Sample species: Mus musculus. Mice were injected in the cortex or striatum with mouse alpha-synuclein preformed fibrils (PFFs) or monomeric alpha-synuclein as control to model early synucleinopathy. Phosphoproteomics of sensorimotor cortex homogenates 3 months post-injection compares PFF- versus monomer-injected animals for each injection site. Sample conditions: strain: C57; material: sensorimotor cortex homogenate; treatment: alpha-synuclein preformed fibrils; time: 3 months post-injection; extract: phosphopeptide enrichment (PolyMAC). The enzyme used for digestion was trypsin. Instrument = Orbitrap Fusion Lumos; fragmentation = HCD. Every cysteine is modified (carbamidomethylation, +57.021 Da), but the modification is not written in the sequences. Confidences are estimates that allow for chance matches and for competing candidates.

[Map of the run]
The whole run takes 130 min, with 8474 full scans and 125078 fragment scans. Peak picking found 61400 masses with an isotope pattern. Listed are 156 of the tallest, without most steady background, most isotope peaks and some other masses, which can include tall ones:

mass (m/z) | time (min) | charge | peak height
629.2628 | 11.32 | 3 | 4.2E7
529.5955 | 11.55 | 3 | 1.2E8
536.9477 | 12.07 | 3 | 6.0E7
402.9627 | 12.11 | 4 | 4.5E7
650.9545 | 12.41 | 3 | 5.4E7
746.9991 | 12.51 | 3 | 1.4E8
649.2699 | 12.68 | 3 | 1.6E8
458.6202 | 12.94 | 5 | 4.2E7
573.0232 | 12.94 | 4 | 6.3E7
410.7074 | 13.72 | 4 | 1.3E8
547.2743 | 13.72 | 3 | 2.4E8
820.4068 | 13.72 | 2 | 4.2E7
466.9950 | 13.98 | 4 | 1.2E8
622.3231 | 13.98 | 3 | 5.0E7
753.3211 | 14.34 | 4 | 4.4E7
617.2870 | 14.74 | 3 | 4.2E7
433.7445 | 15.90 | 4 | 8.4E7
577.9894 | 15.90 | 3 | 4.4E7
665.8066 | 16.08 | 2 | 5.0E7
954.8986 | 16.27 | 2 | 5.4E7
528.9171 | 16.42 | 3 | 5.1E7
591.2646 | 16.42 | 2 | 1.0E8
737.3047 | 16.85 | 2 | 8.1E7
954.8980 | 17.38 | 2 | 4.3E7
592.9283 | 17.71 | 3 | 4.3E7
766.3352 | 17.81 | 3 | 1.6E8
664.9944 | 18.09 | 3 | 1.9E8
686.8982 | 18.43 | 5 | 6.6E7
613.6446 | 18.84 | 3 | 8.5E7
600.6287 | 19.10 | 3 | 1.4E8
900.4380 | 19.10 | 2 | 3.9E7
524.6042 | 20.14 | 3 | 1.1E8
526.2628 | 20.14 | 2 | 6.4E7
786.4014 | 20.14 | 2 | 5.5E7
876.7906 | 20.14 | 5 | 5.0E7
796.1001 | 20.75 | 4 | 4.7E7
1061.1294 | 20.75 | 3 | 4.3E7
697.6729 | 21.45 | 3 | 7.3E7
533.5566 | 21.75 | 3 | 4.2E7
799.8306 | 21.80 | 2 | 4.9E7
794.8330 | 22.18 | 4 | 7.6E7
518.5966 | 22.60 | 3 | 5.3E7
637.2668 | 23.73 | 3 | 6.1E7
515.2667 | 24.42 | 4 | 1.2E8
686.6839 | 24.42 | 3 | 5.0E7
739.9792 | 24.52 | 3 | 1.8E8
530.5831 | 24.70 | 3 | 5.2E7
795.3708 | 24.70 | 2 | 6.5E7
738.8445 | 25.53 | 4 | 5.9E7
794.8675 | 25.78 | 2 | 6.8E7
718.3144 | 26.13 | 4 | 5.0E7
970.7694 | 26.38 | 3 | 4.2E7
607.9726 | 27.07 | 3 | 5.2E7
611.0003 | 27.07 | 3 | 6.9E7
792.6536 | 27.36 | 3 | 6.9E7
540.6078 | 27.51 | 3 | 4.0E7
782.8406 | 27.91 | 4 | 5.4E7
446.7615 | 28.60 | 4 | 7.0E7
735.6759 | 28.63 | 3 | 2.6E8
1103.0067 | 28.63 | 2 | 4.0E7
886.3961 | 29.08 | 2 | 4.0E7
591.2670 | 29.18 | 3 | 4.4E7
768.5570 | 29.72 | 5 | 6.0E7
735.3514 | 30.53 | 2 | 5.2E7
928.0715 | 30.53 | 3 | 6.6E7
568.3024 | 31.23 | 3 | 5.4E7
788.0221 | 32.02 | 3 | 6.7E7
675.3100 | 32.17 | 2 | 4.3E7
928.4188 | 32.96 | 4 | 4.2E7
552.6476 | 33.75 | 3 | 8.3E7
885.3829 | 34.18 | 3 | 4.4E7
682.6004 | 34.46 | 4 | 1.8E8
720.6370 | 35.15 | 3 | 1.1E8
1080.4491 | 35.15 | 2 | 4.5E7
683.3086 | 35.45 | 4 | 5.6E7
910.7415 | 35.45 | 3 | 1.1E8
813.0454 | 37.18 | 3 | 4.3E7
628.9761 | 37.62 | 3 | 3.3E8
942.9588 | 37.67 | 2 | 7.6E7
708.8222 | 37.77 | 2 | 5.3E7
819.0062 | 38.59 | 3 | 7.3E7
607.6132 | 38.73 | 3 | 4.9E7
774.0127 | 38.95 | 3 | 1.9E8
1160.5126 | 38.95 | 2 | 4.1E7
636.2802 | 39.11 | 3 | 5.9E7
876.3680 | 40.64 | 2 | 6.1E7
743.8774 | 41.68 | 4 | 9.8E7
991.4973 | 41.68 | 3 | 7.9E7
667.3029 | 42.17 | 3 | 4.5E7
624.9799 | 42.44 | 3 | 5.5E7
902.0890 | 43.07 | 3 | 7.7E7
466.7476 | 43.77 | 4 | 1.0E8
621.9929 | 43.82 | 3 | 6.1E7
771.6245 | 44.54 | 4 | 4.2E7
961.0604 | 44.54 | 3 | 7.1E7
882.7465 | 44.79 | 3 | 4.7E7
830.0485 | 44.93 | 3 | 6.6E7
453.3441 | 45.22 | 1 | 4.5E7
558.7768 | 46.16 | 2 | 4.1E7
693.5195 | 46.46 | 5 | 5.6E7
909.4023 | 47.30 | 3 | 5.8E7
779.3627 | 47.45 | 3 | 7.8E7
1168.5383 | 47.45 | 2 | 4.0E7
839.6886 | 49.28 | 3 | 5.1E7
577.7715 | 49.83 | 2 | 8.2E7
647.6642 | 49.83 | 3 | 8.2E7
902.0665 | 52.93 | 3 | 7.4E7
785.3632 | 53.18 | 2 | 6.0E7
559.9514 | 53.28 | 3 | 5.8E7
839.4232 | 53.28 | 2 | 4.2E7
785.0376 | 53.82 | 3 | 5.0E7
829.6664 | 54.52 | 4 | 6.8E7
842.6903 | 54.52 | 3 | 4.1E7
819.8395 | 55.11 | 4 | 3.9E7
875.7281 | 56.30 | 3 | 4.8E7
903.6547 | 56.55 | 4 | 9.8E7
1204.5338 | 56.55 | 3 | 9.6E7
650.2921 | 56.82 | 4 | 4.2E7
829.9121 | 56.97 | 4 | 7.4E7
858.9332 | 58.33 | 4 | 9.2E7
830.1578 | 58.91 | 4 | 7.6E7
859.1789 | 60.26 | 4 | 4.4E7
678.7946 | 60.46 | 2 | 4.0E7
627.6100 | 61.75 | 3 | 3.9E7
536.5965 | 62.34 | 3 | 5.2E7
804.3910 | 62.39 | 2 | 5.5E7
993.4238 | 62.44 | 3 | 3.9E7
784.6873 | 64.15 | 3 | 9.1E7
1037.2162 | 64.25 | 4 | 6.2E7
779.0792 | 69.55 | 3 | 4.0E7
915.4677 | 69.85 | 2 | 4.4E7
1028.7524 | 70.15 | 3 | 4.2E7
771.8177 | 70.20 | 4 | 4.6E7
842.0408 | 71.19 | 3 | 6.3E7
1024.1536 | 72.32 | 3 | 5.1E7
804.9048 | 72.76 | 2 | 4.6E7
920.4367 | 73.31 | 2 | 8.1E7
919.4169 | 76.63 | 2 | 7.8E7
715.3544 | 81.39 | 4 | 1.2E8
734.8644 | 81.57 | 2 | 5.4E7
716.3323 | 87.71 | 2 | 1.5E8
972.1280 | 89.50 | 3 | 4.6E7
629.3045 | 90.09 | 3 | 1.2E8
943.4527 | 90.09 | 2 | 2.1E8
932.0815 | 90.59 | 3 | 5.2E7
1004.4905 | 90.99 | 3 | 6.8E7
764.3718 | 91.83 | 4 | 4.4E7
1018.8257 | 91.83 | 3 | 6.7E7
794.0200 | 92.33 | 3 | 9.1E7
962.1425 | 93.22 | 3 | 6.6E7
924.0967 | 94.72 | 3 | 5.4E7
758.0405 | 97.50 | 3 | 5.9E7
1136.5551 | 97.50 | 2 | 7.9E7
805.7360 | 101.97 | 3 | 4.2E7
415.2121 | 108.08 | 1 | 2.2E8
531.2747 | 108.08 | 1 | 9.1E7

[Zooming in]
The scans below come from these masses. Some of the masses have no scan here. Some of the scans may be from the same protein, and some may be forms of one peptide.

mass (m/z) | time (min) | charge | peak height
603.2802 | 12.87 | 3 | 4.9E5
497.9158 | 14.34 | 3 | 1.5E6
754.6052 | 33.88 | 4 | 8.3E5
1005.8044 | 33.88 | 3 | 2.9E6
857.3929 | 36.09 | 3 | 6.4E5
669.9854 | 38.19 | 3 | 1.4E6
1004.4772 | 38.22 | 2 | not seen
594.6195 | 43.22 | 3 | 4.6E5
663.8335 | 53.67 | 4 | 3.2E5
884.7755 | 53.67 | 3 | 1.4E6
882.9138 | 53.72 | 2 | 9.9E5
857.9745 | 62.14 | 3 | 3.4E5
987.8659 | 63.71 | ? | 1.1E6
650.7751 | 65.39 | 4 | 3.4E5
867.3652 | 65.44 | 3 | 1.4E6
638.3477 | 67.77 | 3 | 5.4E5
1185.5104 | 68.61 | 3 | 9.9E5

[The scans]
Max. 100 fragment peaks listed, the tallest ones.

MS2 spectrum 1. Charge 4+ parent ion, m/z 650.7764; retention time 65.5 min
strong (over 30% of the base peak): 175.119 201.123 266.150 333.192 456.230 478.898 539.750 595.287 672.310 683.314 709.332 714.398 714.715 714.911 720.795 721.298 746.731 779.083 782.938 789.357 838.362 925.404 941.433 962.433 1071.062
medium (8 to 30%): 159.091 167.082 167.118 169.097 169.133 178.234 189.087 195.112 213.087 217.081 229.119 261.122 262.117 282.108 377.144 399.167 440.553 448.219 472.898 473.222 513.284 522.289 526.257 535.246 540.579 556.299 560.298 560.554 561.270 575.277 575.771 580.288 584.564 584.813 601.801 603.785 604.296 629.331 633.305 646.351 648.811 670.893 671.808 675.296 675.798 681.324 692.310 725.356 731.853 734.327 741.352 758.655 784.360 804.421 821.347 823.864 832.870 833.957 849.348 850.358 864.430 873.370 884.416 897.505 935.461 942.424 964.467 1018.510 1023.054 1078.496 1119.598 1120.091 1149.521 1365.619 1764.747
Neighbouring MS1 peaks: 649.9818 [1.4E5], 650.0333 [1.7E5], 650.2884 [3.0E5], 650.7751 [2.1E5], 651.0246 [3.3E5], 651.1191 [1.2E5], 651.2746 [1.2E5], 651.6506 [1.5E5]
Assigned peaks: 333.19 [y2 +WK], 448.22 [y3 +D], 595.29 [y4 +F], 709.33 [y5 +N], 838.36 [y6 +E], 925.40 [y7 +S], 229.12 [b2 +DL], 513.28 [b4 +QR], 725.36 [b6 +PD], 941.43 [b8 +SE], 1078.50 [b9 +H], 539.75 [b9++], 1149.52 [b10 +A], 575.28 [b10++], 648.81 [b11++ +F], 692.31 [y5-NH3], 821.35 [y6-NH3], 1365.62 [b12-H3PO4], 683.31 [b12-H3PO4++], 731.85 [b13-H3PO4++], 789.36 [b14-H3PO4++], 832.87 [b15-H3PO4++], 201.12 [a2], 377.14 [NFD internal], 159.09 [Imm-W]
Putative peptide: DLQRPDSEHAFS[+79.9663]PDSENFDWK 0.99
Source protein: a variant or close relative of Adenomatous polyposis coli protein (Apc, Q61315)

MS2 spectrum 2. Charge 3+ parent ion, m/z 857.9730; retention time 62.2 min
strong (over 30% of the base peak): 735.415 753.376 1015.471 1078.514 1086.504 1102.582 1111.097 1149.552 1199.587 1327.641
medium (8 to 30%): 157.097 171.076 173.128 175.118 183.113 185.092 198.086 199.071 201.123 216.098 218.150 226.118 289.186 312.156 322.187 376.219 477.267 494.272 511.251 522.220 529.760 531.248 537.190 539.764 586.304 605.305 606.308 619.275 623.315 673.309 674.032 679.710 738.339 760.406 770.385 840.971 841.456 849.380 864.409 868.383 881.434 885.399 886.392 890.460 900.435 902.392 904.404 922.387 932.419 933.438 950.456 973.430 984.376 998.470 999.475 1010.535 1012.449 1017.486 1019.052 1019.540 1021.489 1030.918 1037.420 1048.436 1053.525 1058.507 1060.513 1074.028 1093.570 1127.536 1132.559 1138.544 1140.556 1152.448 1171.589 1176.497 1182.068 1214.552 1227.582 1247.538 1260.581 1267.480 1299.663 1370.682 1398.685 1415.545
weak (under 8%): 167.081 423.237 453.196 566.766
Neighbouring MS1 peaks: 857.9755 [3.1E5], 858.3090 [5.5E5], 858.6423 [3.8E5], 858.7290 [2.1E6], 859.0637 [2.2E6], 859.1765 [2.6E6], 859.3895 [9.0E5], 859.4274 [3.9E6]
Assigned peaks: 175.12 [y1 +R], 322.19 [y2 +F], 423.24 [y3 +T], 494.27 [y4 +A], 623.32 [y5 +E], 738.34 [y6 +D], 216.10 [b2 +QS], 605.31 [y5-H2O], 922.39 [y8-H3PO4], 1037.42 [y9-H3PO4], 1152.45 [y10-H3PO4], 1267.48 [y11-H3PO4], 198.09 [b2-H2O], 199.07 [b2-NH3]
Putative peptide: QSTS[+79.9663]ADFKDFDDDS[+79.9663]DDEATFR 0.55 / QST[+79.9663]SADFKDFDDDS[+79.9663]DDEATFR 0.30
Source protein: Poly(A) binding protein, cytoplasmic 1-like 2A (Pabpc1l2a, A0ABA7IW68)

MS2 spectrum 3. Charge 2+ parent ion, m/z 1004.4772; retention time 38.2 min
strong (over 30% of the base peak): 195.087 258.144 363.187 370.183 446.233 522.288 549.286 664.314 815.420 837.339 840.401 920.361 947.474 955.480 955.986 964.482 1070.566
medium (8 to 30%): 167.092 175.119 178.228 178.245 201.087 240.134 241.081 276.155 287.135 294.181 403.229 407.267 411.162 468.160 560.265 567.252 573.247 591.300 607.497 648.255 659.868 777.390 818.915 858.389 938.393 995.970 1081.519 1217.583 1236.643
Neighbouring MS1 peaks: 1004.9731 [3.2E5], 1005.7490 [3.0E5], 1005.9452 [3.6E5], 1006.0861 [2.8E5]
Assigned peaks: 276.16 [y2 +EK], 363.19 [y3 +S], 549.29 [y5 +SV], 664.31 [y6 +D], 777.39 [y7 +I], 1070.57 [y10 +PPV], 468.16 [b4], 258.14 [y2-H2O], 370.18 [b4-H3PO4], 648.26 [b6-H2O], 840.40 [b9-H3PO4], 920.36 [b9-H2O], 858.39 [b17-NH3++], 955.48 [precursor-H3PO4++], 995.97 [precursor-NH3++], 294.18 [PPV internal], 407.27 [PPVI internal], 522.29 [PPVID internal], 955.99 [precursor-H3PO4++ M+1]
Putative peptide: SGRS[+79.9663]PTGNTPPVIDSVSEK 0.75 / S[+79.9663]GRSPTGNTPPVIDSVSEK 0.10
Source protein: Adenomatous polyposis coli protein (Apc, Q61315)

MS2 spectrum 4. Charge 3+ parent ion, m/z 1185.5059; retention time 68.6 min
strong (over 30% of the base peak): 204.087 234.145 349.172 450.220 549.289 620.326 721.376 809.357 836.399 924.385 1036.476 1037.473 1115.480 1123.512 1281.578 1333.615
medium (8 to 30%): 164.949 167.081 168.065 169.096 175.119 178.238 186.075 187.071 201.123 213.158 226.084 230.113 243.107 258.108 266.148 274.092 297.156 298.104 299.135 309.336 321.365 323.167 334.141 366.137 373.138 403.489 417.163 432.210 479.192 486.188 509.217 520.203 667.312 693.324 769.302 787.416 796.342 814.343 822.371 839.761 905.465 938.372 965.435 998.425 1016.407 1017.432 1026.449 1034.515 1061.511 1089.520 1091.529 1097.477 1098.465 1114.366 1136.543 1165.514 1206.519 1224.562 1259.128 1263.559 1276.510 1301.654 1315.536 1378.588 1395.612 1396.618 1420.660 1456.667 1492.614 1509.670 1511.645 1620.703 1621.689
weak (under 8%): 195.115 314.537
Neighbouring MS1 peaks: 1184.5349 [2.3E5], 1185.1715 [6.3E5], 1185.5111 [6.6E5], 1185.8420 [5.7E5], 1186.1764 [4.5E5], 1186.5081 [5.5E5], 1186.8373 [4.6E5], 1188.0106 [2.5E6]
Assigned peaks: 234.15 [y2 +SK], 349.17 [y3 +D], 450.22 [y4 +T], 549.29 [y5 +V], 620.33 [y6 +A], 721.38 [y7 +T], 836.40 [y8 +D], 965.44 [y9 +E], 1036.48 [y10 +A], 1123.51 [y11 +S], 1224.56 [y12 +T], 1281.58 [y13 +G], 1395.61 [y14 +N], 1509.67 [y15 +N], 1097.48 [y22++], 201.12 [b2 +LS], 432.21 [y4-H2O], 1263.56 [y13-H2O], 1378.59 [y14-NH3], 1620.70 [y16-NH3], 1016.41 [b10-H3PO4], 1115.48 [b11-H3PO4], 187.07 [GE internal], 243.11 [QN internal], 258.11 [GEA internal], 334.14 [FGE internal], 373.14 [GEAD internal], 417.16 [DSDV internal], 1037.47 [y10 M+1], 1396.62 [y14 M+1]
Putative peptide: LSQT[+79.9663]ASEDSDVFGEADAIQNNGTSAEDTAVTDSK picked at isotope +1 0.50 / LSQTAS[+79.9663]EDSDVFGEADAIQNNGTSAEDTAVTDSK picked at isotope +1 0.30 / LS[+79.9663]QTASEDSDVFGEADAIQNNGTSAEDTAVTDSK picked at isotope +1 0.10 / LSQTASEDS[+79.9663]DVFGEADAIQNNGTSAEDTAVTDSK picked at isotope +1 0.05
Source protein: Myelin basic protein (Mbp, P04370)

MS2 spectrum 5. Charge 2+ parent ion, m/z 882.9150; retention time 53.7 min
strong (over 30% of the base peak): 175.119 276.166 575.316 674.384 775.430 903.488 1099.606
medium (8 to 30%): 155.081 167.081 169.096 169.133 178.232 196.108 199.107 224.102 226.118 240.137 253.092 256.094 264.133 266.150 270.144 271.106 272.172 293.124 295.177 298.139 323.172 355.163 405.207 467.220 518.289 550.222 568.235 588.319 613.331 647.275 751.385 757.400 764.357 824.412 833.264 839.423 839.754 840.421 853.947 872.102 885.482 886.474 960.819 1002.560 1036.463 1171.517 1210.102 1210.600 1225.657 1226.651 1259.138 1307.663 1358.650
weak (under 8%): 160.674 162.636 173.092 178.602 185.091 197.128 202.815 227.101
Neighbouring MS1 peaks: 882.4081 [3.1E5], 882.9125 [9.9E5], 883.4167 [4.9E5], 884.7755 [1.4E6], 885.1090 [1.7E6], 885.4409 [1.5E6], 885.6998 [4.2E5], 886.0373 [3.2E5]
Assigned peaks: 175.12 [y1 +R], 276.17 [y2 +T], 405.21 [y3 +E], 518.29 [y4 +L], 575.32 [y5 +G], 674.38 [y6 +V], 775.43 [y7 +T], 903.49 [y8 +Q], 1002.56 [y9 +V], 1099.61 [y10 +P], 298.14 [b3 +[-17.0265]-QSV], 355.16 [b4 +G], 885.48 [y8-H2O], 886.47 [y8-NH3], 1225.66 [y12-H3PO4], 613.33 [y12-H3PO4++], 568.24 [b7-H3PO4], 764.36 [b9-H3PO4], 270.14 [a3], 169.13 [PV-CO internal], 197.13 [PV internal]
Putative peptide: [-17.0265]-QSVGSGS[+79.9663]PVQTVGLETR 0.98
Source protein: Adenomatous polyposis coli protein (Apc, Q61315)

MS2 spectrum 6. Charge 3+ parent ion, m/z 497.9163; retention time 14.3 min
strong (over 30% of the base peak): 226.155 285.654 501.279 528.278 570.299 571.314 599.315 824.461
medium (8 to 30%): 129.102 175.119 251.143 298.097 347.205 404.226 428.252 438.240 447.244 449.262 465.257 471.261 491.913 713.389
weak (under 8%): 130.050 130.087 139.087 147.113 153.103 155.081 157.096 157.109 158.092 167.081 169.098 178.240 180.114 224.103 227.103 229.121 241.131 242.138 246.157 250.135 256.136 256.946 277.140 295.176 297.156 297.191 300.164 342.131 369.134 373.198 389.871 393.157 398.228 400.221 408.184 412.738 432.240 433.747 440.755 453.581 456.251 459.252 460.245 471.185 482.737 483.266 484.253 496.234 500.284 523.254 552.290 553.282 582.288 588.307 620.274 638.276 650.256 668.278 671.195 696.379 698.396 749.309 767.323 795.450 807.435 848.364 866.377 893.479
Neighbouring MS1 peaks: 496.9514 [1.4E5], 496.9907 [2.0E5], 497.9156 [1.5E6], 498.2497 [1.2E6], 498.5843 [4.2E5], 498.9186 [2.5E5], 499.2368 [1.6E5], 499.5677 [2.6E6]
Assigned peaks: 175.12 [y1 +R], 246.16 [y2 +A], 347.21 [y3 +T], 404.23 [y4 +G], 501.28 [y5 +P], 251.14 [y5++], 668.28 [y6 +S[+79.9663]], 482.74 [y9++ +APK], 528.28 [b4], 599.32 [b5 +A], 300.16 [b5++], 824.46 [b7 +PK], 412.74 [b7++], 496.23 [b8++ +S[+79.9663]], 157.11 [y1-H2O], 158.09 [y1-NH3], 483.27 [y5-H2O], 484.25 [y5-NH3], 242.14 [y5-H2O++], 570.30 [y6-H3PO4], 285.65 [y6-H3PO4++], 698.40 [y7-H3PO4], 795.45 [y8-H3PO4], 398.23 [y8-H3PO4++], 433.75 [y9-H3PO4++], 582.29 [b5-NH3], 807.44 [b7-NH3], 893.48 [b8-H3PO4], 447.24 [b8-H3PO4++], 500.28 [a4], 465.26 [precursor-H3PO4+++], 491.91 [precursor-H2O+++], 155.08 [PG internal], 169.10 [AP internal], 226.16 [PK internal], 297.19 [APK internal], 393.16 [PKS[+79.9663] internal]
Putative peptide: REIEAPKS[+79.9663]PGTAR 0.99
Source protein: Synaptojanin-1 (Synj1, Q8CHC4)

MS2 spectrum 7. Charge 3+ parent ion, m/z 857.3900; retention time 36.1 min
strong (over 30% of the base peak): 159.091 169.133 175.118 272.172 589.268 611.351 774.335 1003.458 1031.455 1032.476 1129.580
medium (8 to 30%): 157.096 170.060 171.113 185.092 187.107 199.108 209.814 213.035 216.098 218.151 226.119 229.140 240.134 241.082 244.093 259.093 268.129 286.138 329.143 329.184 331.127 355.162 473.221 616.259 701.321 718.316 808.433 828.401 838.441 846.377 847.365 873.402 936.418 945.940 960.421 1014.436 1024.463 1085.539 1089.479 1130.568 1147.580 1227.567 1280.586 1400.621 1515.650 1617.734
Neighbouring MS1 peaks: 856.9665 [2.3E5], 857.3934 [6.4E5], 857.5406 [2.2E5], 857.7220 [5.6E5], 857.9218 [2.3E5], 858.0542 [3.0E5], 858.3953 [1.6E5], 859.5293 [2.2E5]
Assigned peaks: 175.12 [y1 +R], 272.17 [y2 +P], 611.35 [y5 +PLE], 936.42 [y8 +GTS[+79.9663]], 1227.57 [y11 +PGH], 185.09 [b2 +SP], 286.14 [b3 +T], 616.26 [b6 +SQD], 774.34 [b8 +SA], 873.40 [b9 +V], 846.38 [b18++], 838.44 [y8-H3PO4], 1129.58 [y11-H3PO4], 1280.59 [y12-H2O], 268.13 [b3-H2O], 355.16 [b4-H2O], 1617.73 [b17-NH3], 157.10 [a2], 226.12 [APG internal], 329.14 [AQE internal], 329.18 [SAVA internal], 331.13 [SQD internal]
Putative peptide: SPTSQDSAVAAQEAPGHGTS[+79.9663]PLEPR 0.85 / SPTSQDSAVAAQEAPGHGT[+79.9663]SPLEPR 0.05
Source protein: Lateral signaling target protein 2 homolog (Zfyve28, Q6ZPK7)

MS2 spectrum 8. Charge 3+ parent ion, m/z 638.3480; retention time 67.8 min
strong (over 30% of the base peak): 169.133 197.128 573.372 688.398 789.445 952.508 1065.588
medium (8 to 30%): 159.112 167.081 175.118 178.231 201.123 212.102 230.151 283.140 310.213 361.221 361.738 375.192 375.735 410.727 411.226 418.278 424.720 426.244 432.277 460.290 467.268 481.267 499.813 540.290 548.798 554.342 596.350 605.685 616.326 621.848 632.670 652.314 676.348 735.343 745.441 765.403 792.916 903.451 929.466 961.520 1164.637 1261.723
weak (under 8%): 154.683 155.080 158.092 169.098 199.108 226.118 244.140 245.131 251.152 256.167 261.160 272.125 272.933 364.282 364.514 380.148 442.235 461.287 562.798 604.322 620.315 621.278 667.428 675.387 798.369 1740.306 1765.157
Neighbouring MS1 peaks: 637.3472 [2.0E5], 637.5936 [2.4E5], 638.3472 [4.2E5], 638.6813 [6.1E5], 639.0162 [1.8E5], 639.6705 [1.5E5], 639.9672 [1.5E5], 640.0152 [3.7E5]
Assigned peaks: 175.12 [y1 +R], 361.22 [y3 +VS], 460.29 [y4 +V], 573.37 [y5 +L], 688.40 [y6 +D], 789.45 [y7 +T], 952.51 [y8 +Y], 1065.59 [y9 +L], 1261.72 [y11 +PV], 244.14 [b2 +SR], 652.31 [b5 +S[+79.9663]LK], 375.19 [b6++ +P], 424.72 [b7++ +V], 961.52 [b8 +L], 481.27 [b8++], 562.80 [b9++ +Y], 158.09 [y1-NH3], 426.24 [b4-H3PO4], 554.34 [b5-H3PO4], 375.74 [b7-H3PO4++], 432.28 [b8-H3PO4++], 604.32 [b10-H2O++], 621.85 [b11-H3PO4++], 605.69 [precursor-H3PO4+++], 632.67 [precursor-NH3+++], 169.13 [PV-CO internal], 197.13 [PV internal], 310.21 [PVL internal]
Putative peptide: SRS[+79.9663]LKPVLYTDLVVSR 0.85 / S[+79.9663]RSLKPVLYTDLVVSR 0.10
Source protein: Isoform 2 of PH and SEC7 domain-containing protein 1 (Psd, Q5DTT2-2)

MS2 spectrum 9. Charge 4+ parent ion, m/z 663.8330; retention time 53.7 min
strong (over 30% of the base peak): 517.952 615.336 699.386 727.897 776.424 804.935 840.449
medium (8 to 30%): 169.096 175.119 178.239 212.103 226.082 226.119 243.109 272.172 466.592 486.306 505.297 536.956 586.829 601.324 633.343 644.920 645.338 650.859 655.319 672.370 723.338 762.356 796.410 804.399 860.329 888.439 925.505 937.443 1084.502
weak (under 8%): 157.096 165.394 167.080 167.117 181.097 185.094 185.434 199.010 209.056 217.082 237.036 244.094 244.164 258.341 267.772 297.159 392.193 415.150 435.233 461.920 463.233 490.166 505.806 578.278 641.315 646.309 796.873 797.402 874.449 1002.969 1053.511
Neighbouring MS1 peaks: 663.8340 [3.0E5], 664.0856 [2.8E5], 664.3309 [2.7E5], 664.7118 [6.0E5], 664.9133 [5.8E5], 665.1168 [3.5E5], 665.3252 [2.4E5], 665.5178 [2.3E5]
Assigned peaks: 175.12 [y1 +R], 505.30 [y10++], 586.83 [y11++ +Y], 615.34 [y12++ +G], 650.86 [y13++ +A], 699.39 [y14++ +P], 466.59 [y14+++], 727.90 [y15++ +G], 776.42 [y16++ +P], 517.95 [y16+++], 804.94 [y17++ +G], 536.96 [y17+++], 840.45 [y18++ +A], 925.51 [y20++ +GL], 243.11 [b2 +NQ], 860.33 [b8], 226.08 [b2-NH3], 762.36 [b8-H3PO4], 169.10 [PA internal], 212.10 [GPG internal], 226.12 [QP internal], 490.17 [QPS[+79.9663]P internal]
Putative peptide: NQPS[+79.9663]PQAGLAGPGPAGYGAARPTIPAR 0.98
Source protein: Synaptojanin-1 (Synj1, Q8CHC4)

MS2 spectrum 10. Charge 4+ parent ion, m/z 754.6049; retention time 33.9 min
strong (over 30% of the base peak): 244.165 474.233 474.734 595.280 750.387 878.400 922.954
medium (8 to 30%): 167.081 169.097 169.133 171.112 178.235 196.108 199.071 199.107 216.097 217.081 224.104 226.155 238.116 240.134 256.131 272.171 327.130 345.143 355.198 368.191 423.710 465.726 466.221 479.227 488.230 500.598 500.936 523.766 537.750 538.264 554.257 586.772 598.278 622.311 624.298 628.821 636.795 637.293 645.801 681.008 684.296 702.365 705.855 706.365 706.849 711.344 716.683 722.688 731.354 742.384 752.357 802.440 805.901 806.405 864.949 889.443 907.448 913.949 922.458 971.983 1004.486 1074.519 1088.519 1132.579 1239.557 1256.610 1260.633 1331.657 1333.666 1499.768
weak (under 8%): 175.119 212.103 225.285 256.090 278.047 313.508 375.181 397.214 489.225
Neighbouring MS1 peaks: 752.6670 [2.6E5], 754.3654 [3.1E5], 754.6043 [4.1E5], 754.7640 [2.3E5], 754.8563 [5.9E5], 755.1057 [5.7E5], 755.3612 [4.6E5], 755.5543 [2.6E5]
Assigned peaks: 244.17 [y2 +PK], 802.44 [y7], 1004.49 [y9 +DS], 1132.58 [y10 +K], 1260.63 [y11 +Q], 1331.66 [y12 +A], 1499.77 [y14 +PA], 750.39 [y14++], 500.60 [y14+++], 864.95 [y16++ +TQ], 922.46 [y17++ +D], 971.98 [y18++ +V], 199.11 [b2 +TP], 256.13 [b3 +G], 624.30 [b7], 752.36 [b8 +Q], 226.16 [y2-H2O], 355.20 [y3-H2O], 622.31 [y11-NH3++], 805.90 [y15-NH3++], 913.95 [y17-NH3++], 238.12 [b3-H2O], 878.40 [b10-H3PO4], 1074.52 [b12-H3PO4], 171.11 [a2], 240.13 [PAA internal], 327.13 [DTQ-H2O internal], 345.14 [DTQ internal], 368.19 [QPAA internal], 554.26 [PPSSQG internal], 500.94 [y14+++ M+1], 806.41 [y15-NH3++ M+1], 922.95 [y17++ M+1]
Putative peptide: TPGPPSSQGS[+79.9663]PVDTQPAAQKDSSQTLEPK 0.95
Source protein: Synaptojanin-1 (Synj1, Q8CHC4)

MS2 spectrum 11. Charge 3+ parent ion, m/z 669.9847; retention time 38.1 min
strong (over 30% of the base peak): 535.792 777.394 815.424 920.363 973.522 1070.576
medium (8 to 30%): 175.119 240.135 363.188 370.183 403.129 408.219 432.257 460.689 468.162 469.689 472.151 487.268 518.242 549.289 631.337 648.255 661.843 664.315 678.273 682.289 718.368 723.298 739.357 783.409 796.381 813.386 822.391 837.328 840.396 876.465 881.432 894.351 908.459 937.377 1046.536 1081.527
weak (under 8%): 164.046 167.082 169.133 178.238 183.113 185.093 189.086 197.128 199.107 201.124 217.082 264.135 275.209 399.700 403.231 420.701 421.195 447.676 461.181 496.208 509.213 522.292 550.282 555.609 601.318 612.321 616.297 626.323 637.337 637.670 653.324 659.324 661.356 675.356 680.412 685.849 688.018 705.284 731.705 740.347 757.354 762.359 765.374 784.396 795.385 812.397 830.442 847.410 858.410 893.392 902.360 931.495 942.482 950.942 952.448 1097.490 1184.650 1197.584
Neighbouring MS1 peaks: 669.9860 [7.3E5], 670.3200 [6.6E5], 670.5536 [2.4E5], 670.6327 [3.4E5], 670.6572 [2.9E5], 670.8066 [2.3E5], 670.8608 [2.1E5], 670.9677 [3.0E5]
Assigned peaks: 363.19 [y3 +SEK], 549.29 [y5 +SV], 664.32 [y6 +D], 777.39 [y7 +I], 876.47 [y8 +V], 973.52 [y9 +P], 487.27 [y9++], 1070.58 [y10 +P], 535.79 [y10++], 468.16 [b4], 837.33 [b8], 469.69 [b9++ +T], 952.45 [y18-NH3++], 370.18 [b4-H3PO4], 648.26 [b6-H2O], 739.36 [b8-H3PO4], 840.40 [b9-H3PO4], 920.36 [b9-H2O], 420.70 [b9-H3PO4++], 460.69 [b9-H2O++], 461.18 [b9-NH3++], 509.21 [b10-H2O++], 169.13 [PV-CO internal], 189.09 [SE-CO internal], 197.13 [PV internal], 199.11 [PT internal], 217.08 [SE internal], 522.29 [PPVID internal]
Putative peptide: SGRS[+79.9663]PTGNTPPVIDSVSEK 0.70 / S[+79.9663]GRSPTGNTPPVIDSVSEK 0.25
Source protein: Adenomatous polyposis coli protein (Apc, Q61315)

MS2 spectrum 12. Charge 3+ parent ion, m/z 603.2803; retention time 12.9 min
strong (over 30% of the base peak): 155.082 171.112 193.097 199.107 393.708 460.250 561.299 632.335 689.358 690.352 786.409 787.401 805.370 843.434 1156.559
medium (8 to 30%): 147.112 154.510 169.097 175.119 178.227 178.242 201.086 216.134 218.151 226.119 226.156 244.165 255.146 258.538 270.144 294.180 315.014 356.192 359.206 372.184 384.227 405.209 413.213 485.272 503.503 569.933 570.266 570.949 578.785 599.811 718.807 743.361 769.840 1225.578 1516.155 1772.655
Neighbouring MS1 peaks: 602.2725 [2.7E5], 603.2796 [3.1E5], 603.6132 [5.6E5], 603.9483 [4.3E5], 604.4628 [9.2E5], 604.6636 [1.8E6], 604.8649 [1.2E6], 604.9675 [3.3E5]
Assigned peaks: 175.12 [y1 +R], 359.21 [y3 +SP], 460.25 [y4 +T], 561.30 [y5 +T], 632.34 [y6 +A], 689.36 [y7 +G], 786.41 [y8 +P], 393.71 [y8++], 843.43 [y9 +G], 1156.56 [y12 +PSE], 578.79 [y12++], 769.84 [y15++ +SKS[+79.9663]], 805.37 [y16++ +A], 199.11 [b2 +TP], 270.14 [b3 +A], 485.27 [b5 +SK], 255.15 [y2-NH3], 413.21 [y9-H2O++], 570.27 [y12-NH3++], 1225.58 [y13-H3PO4], 171.11 [a2], 155.08 [GP internal], 169.10 [PA internal], 216.13 [SK internal], 226.12 [PGA internal], 384.23 [PASK internal]
Putative peptide: TPASKS[+79.9663]PSEGPGATTSPR 0.95
Source protein: Adenomatous polyposis coli protein (Apc, Q61315)

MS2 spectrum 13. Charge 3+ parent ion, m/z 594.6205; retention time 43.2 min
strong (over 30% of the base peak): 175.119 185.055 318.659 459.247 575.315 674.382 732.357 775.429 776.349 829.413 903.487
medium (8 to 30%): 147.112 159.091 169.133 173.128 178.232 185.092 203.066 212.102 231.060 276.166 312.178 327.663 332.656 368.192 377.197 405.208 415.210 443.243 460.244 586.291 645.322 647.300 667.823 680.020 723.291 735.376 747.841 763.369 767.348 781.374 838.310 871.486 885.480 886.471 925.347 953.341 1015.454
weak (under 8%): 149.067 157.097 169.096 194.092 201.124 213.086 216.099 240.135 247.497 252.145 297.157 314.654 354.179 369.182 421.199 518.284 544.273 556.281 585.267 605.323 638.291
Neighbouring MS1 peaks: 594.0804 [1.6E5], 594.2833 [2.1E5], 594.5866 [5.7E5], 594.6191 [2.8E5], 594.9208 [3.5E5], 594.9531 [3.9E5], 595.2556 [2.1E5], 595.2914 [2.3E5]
Against scan 5, the neutral mass is about 17.02 Da heavier. Recurring here: that scan's y1, y2, y3, y5, y6, y7 and y8.
Assigned peaks: 175.12 [y1 +R], 276.17 [y2 +T], 405.21 [y3 +E], 575.32 [y5 +GL], 674.38 [y6 +V], 775.43 [y7 +T], 903.49 [y8 +Q], 216.10 [b2 +QS], 885.48 [y8-H2O], 443.24 [y8-H2O++], 297.16 [b3-H2O], 354.18 [b4-H2O], 585.27 [b7-H3PO4]
Putative peptide: QSVGSGS[+79.9663]PVQTVGLETR 0.75 / QSVGS[+79.9663]GSPVQTVGLETR 0.15 / QS[+79.9663]VGSGSPVQTVGLETR 0.10
Source protein: Adenomatous polyposis coli protein (Apc, Q61315)
Another precursor seems to contribute: DDGCYRGEPSWFHR, 3+, precursor 594.59. Ions: 231.06 [b2], 312.18 [y2], 459.25 [y3], 645.32 [y4], 732.36 [y5], 829.41 [y6], 953.34 [b8]

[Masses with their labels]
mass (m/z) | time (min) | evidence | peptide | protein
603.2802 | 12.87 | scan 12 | TPASKS[+79.9663]PSEGPGATTSPR | Apc
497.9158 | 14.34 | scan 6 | REIEAPKS[+79.9663]PGTAR | Synj1
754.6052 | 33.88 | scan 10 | TPGPPSSQGS[+79.9663]PVDTQPAAQKDSSQTLEPK | Synj1
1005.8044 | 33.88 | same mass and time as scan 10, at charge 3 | TPGPPSSQGS[+79.9663]PVDTQPAAQKDSSQTLEPK | Synj1
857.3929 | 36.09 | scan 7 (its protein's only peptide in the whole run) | SPTSQDSAVAAQEAPGHGTS[+79.9663]PLEPR (site uncertain) | Zfyve28 (rests on one peptide)
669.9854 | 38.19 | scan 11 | SGRS[+79.9663]PTGNTPPVIDSVSEK (site uncertain) | Apc
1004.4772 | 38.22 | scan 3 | SGRS[+79.9663]PTGNTPPVIDSVSEK (site uncertain) | Apc
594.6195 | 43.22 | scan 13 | QSVGSGS[+79.9663]PVQTVGLETR (site uncertain) | Apc
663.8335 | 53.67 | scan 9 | NQPS[+79.9663]PQAGLAGPGPAGYGAARPTIPAR | Synj1
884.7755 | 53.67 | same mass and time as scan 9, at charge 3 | NQPS[+79.9663]PQAGLAGPGPAGYGAARPTIPAR | Synj1
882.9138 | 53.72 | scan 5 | [-17.0265]-QSVGSGS[+79.9663]PVQTVGLETR | Apc
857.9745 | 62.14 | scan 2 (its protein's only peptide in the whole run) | QSTS[+79.9663]ADFKDFDDDS[+79.9663]DDEATFR (site uncertain) | Pabpc1l2a (rests on one peptide)
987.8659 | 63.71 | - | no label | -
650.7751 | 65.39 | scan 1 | DLQRPDSEHAFS[+79.9663]PDSENFDWK | a variant or close relative of Apc
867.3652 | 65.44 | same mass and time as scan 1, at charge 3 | DLQRPDSEHAFS[+79.9663]PDSENFDWK | a variant or close relative of Apc
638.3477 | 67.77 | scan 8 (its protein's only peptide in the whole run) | SRS[+79.9663]LKPVLYTDLVVSR (site uncertain) | Psd (rests on one peptide)
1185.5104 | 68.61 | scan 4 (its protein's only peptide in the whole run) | LSQT[+79.9663]ASEDSDVFGEADAIQNNGTSAEDTAVTDSK picked at isotope +1 (site uncertain) | Mbp (rests on one peptide)

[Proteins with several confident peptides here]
- Scans 1, 3, 5, 11, 12 and 13: 4 peptides of Adenomatous polyposis coli protein (Apc, Q61315) or of its close relatives.
- Scans 6, 9 and 10: 3 peptides of Synaptojanin-1 (Synj1, Q8CHC4). These scans cover residues 1075-1103, 1153-1165 and 1172-1198 of its 1574 residues.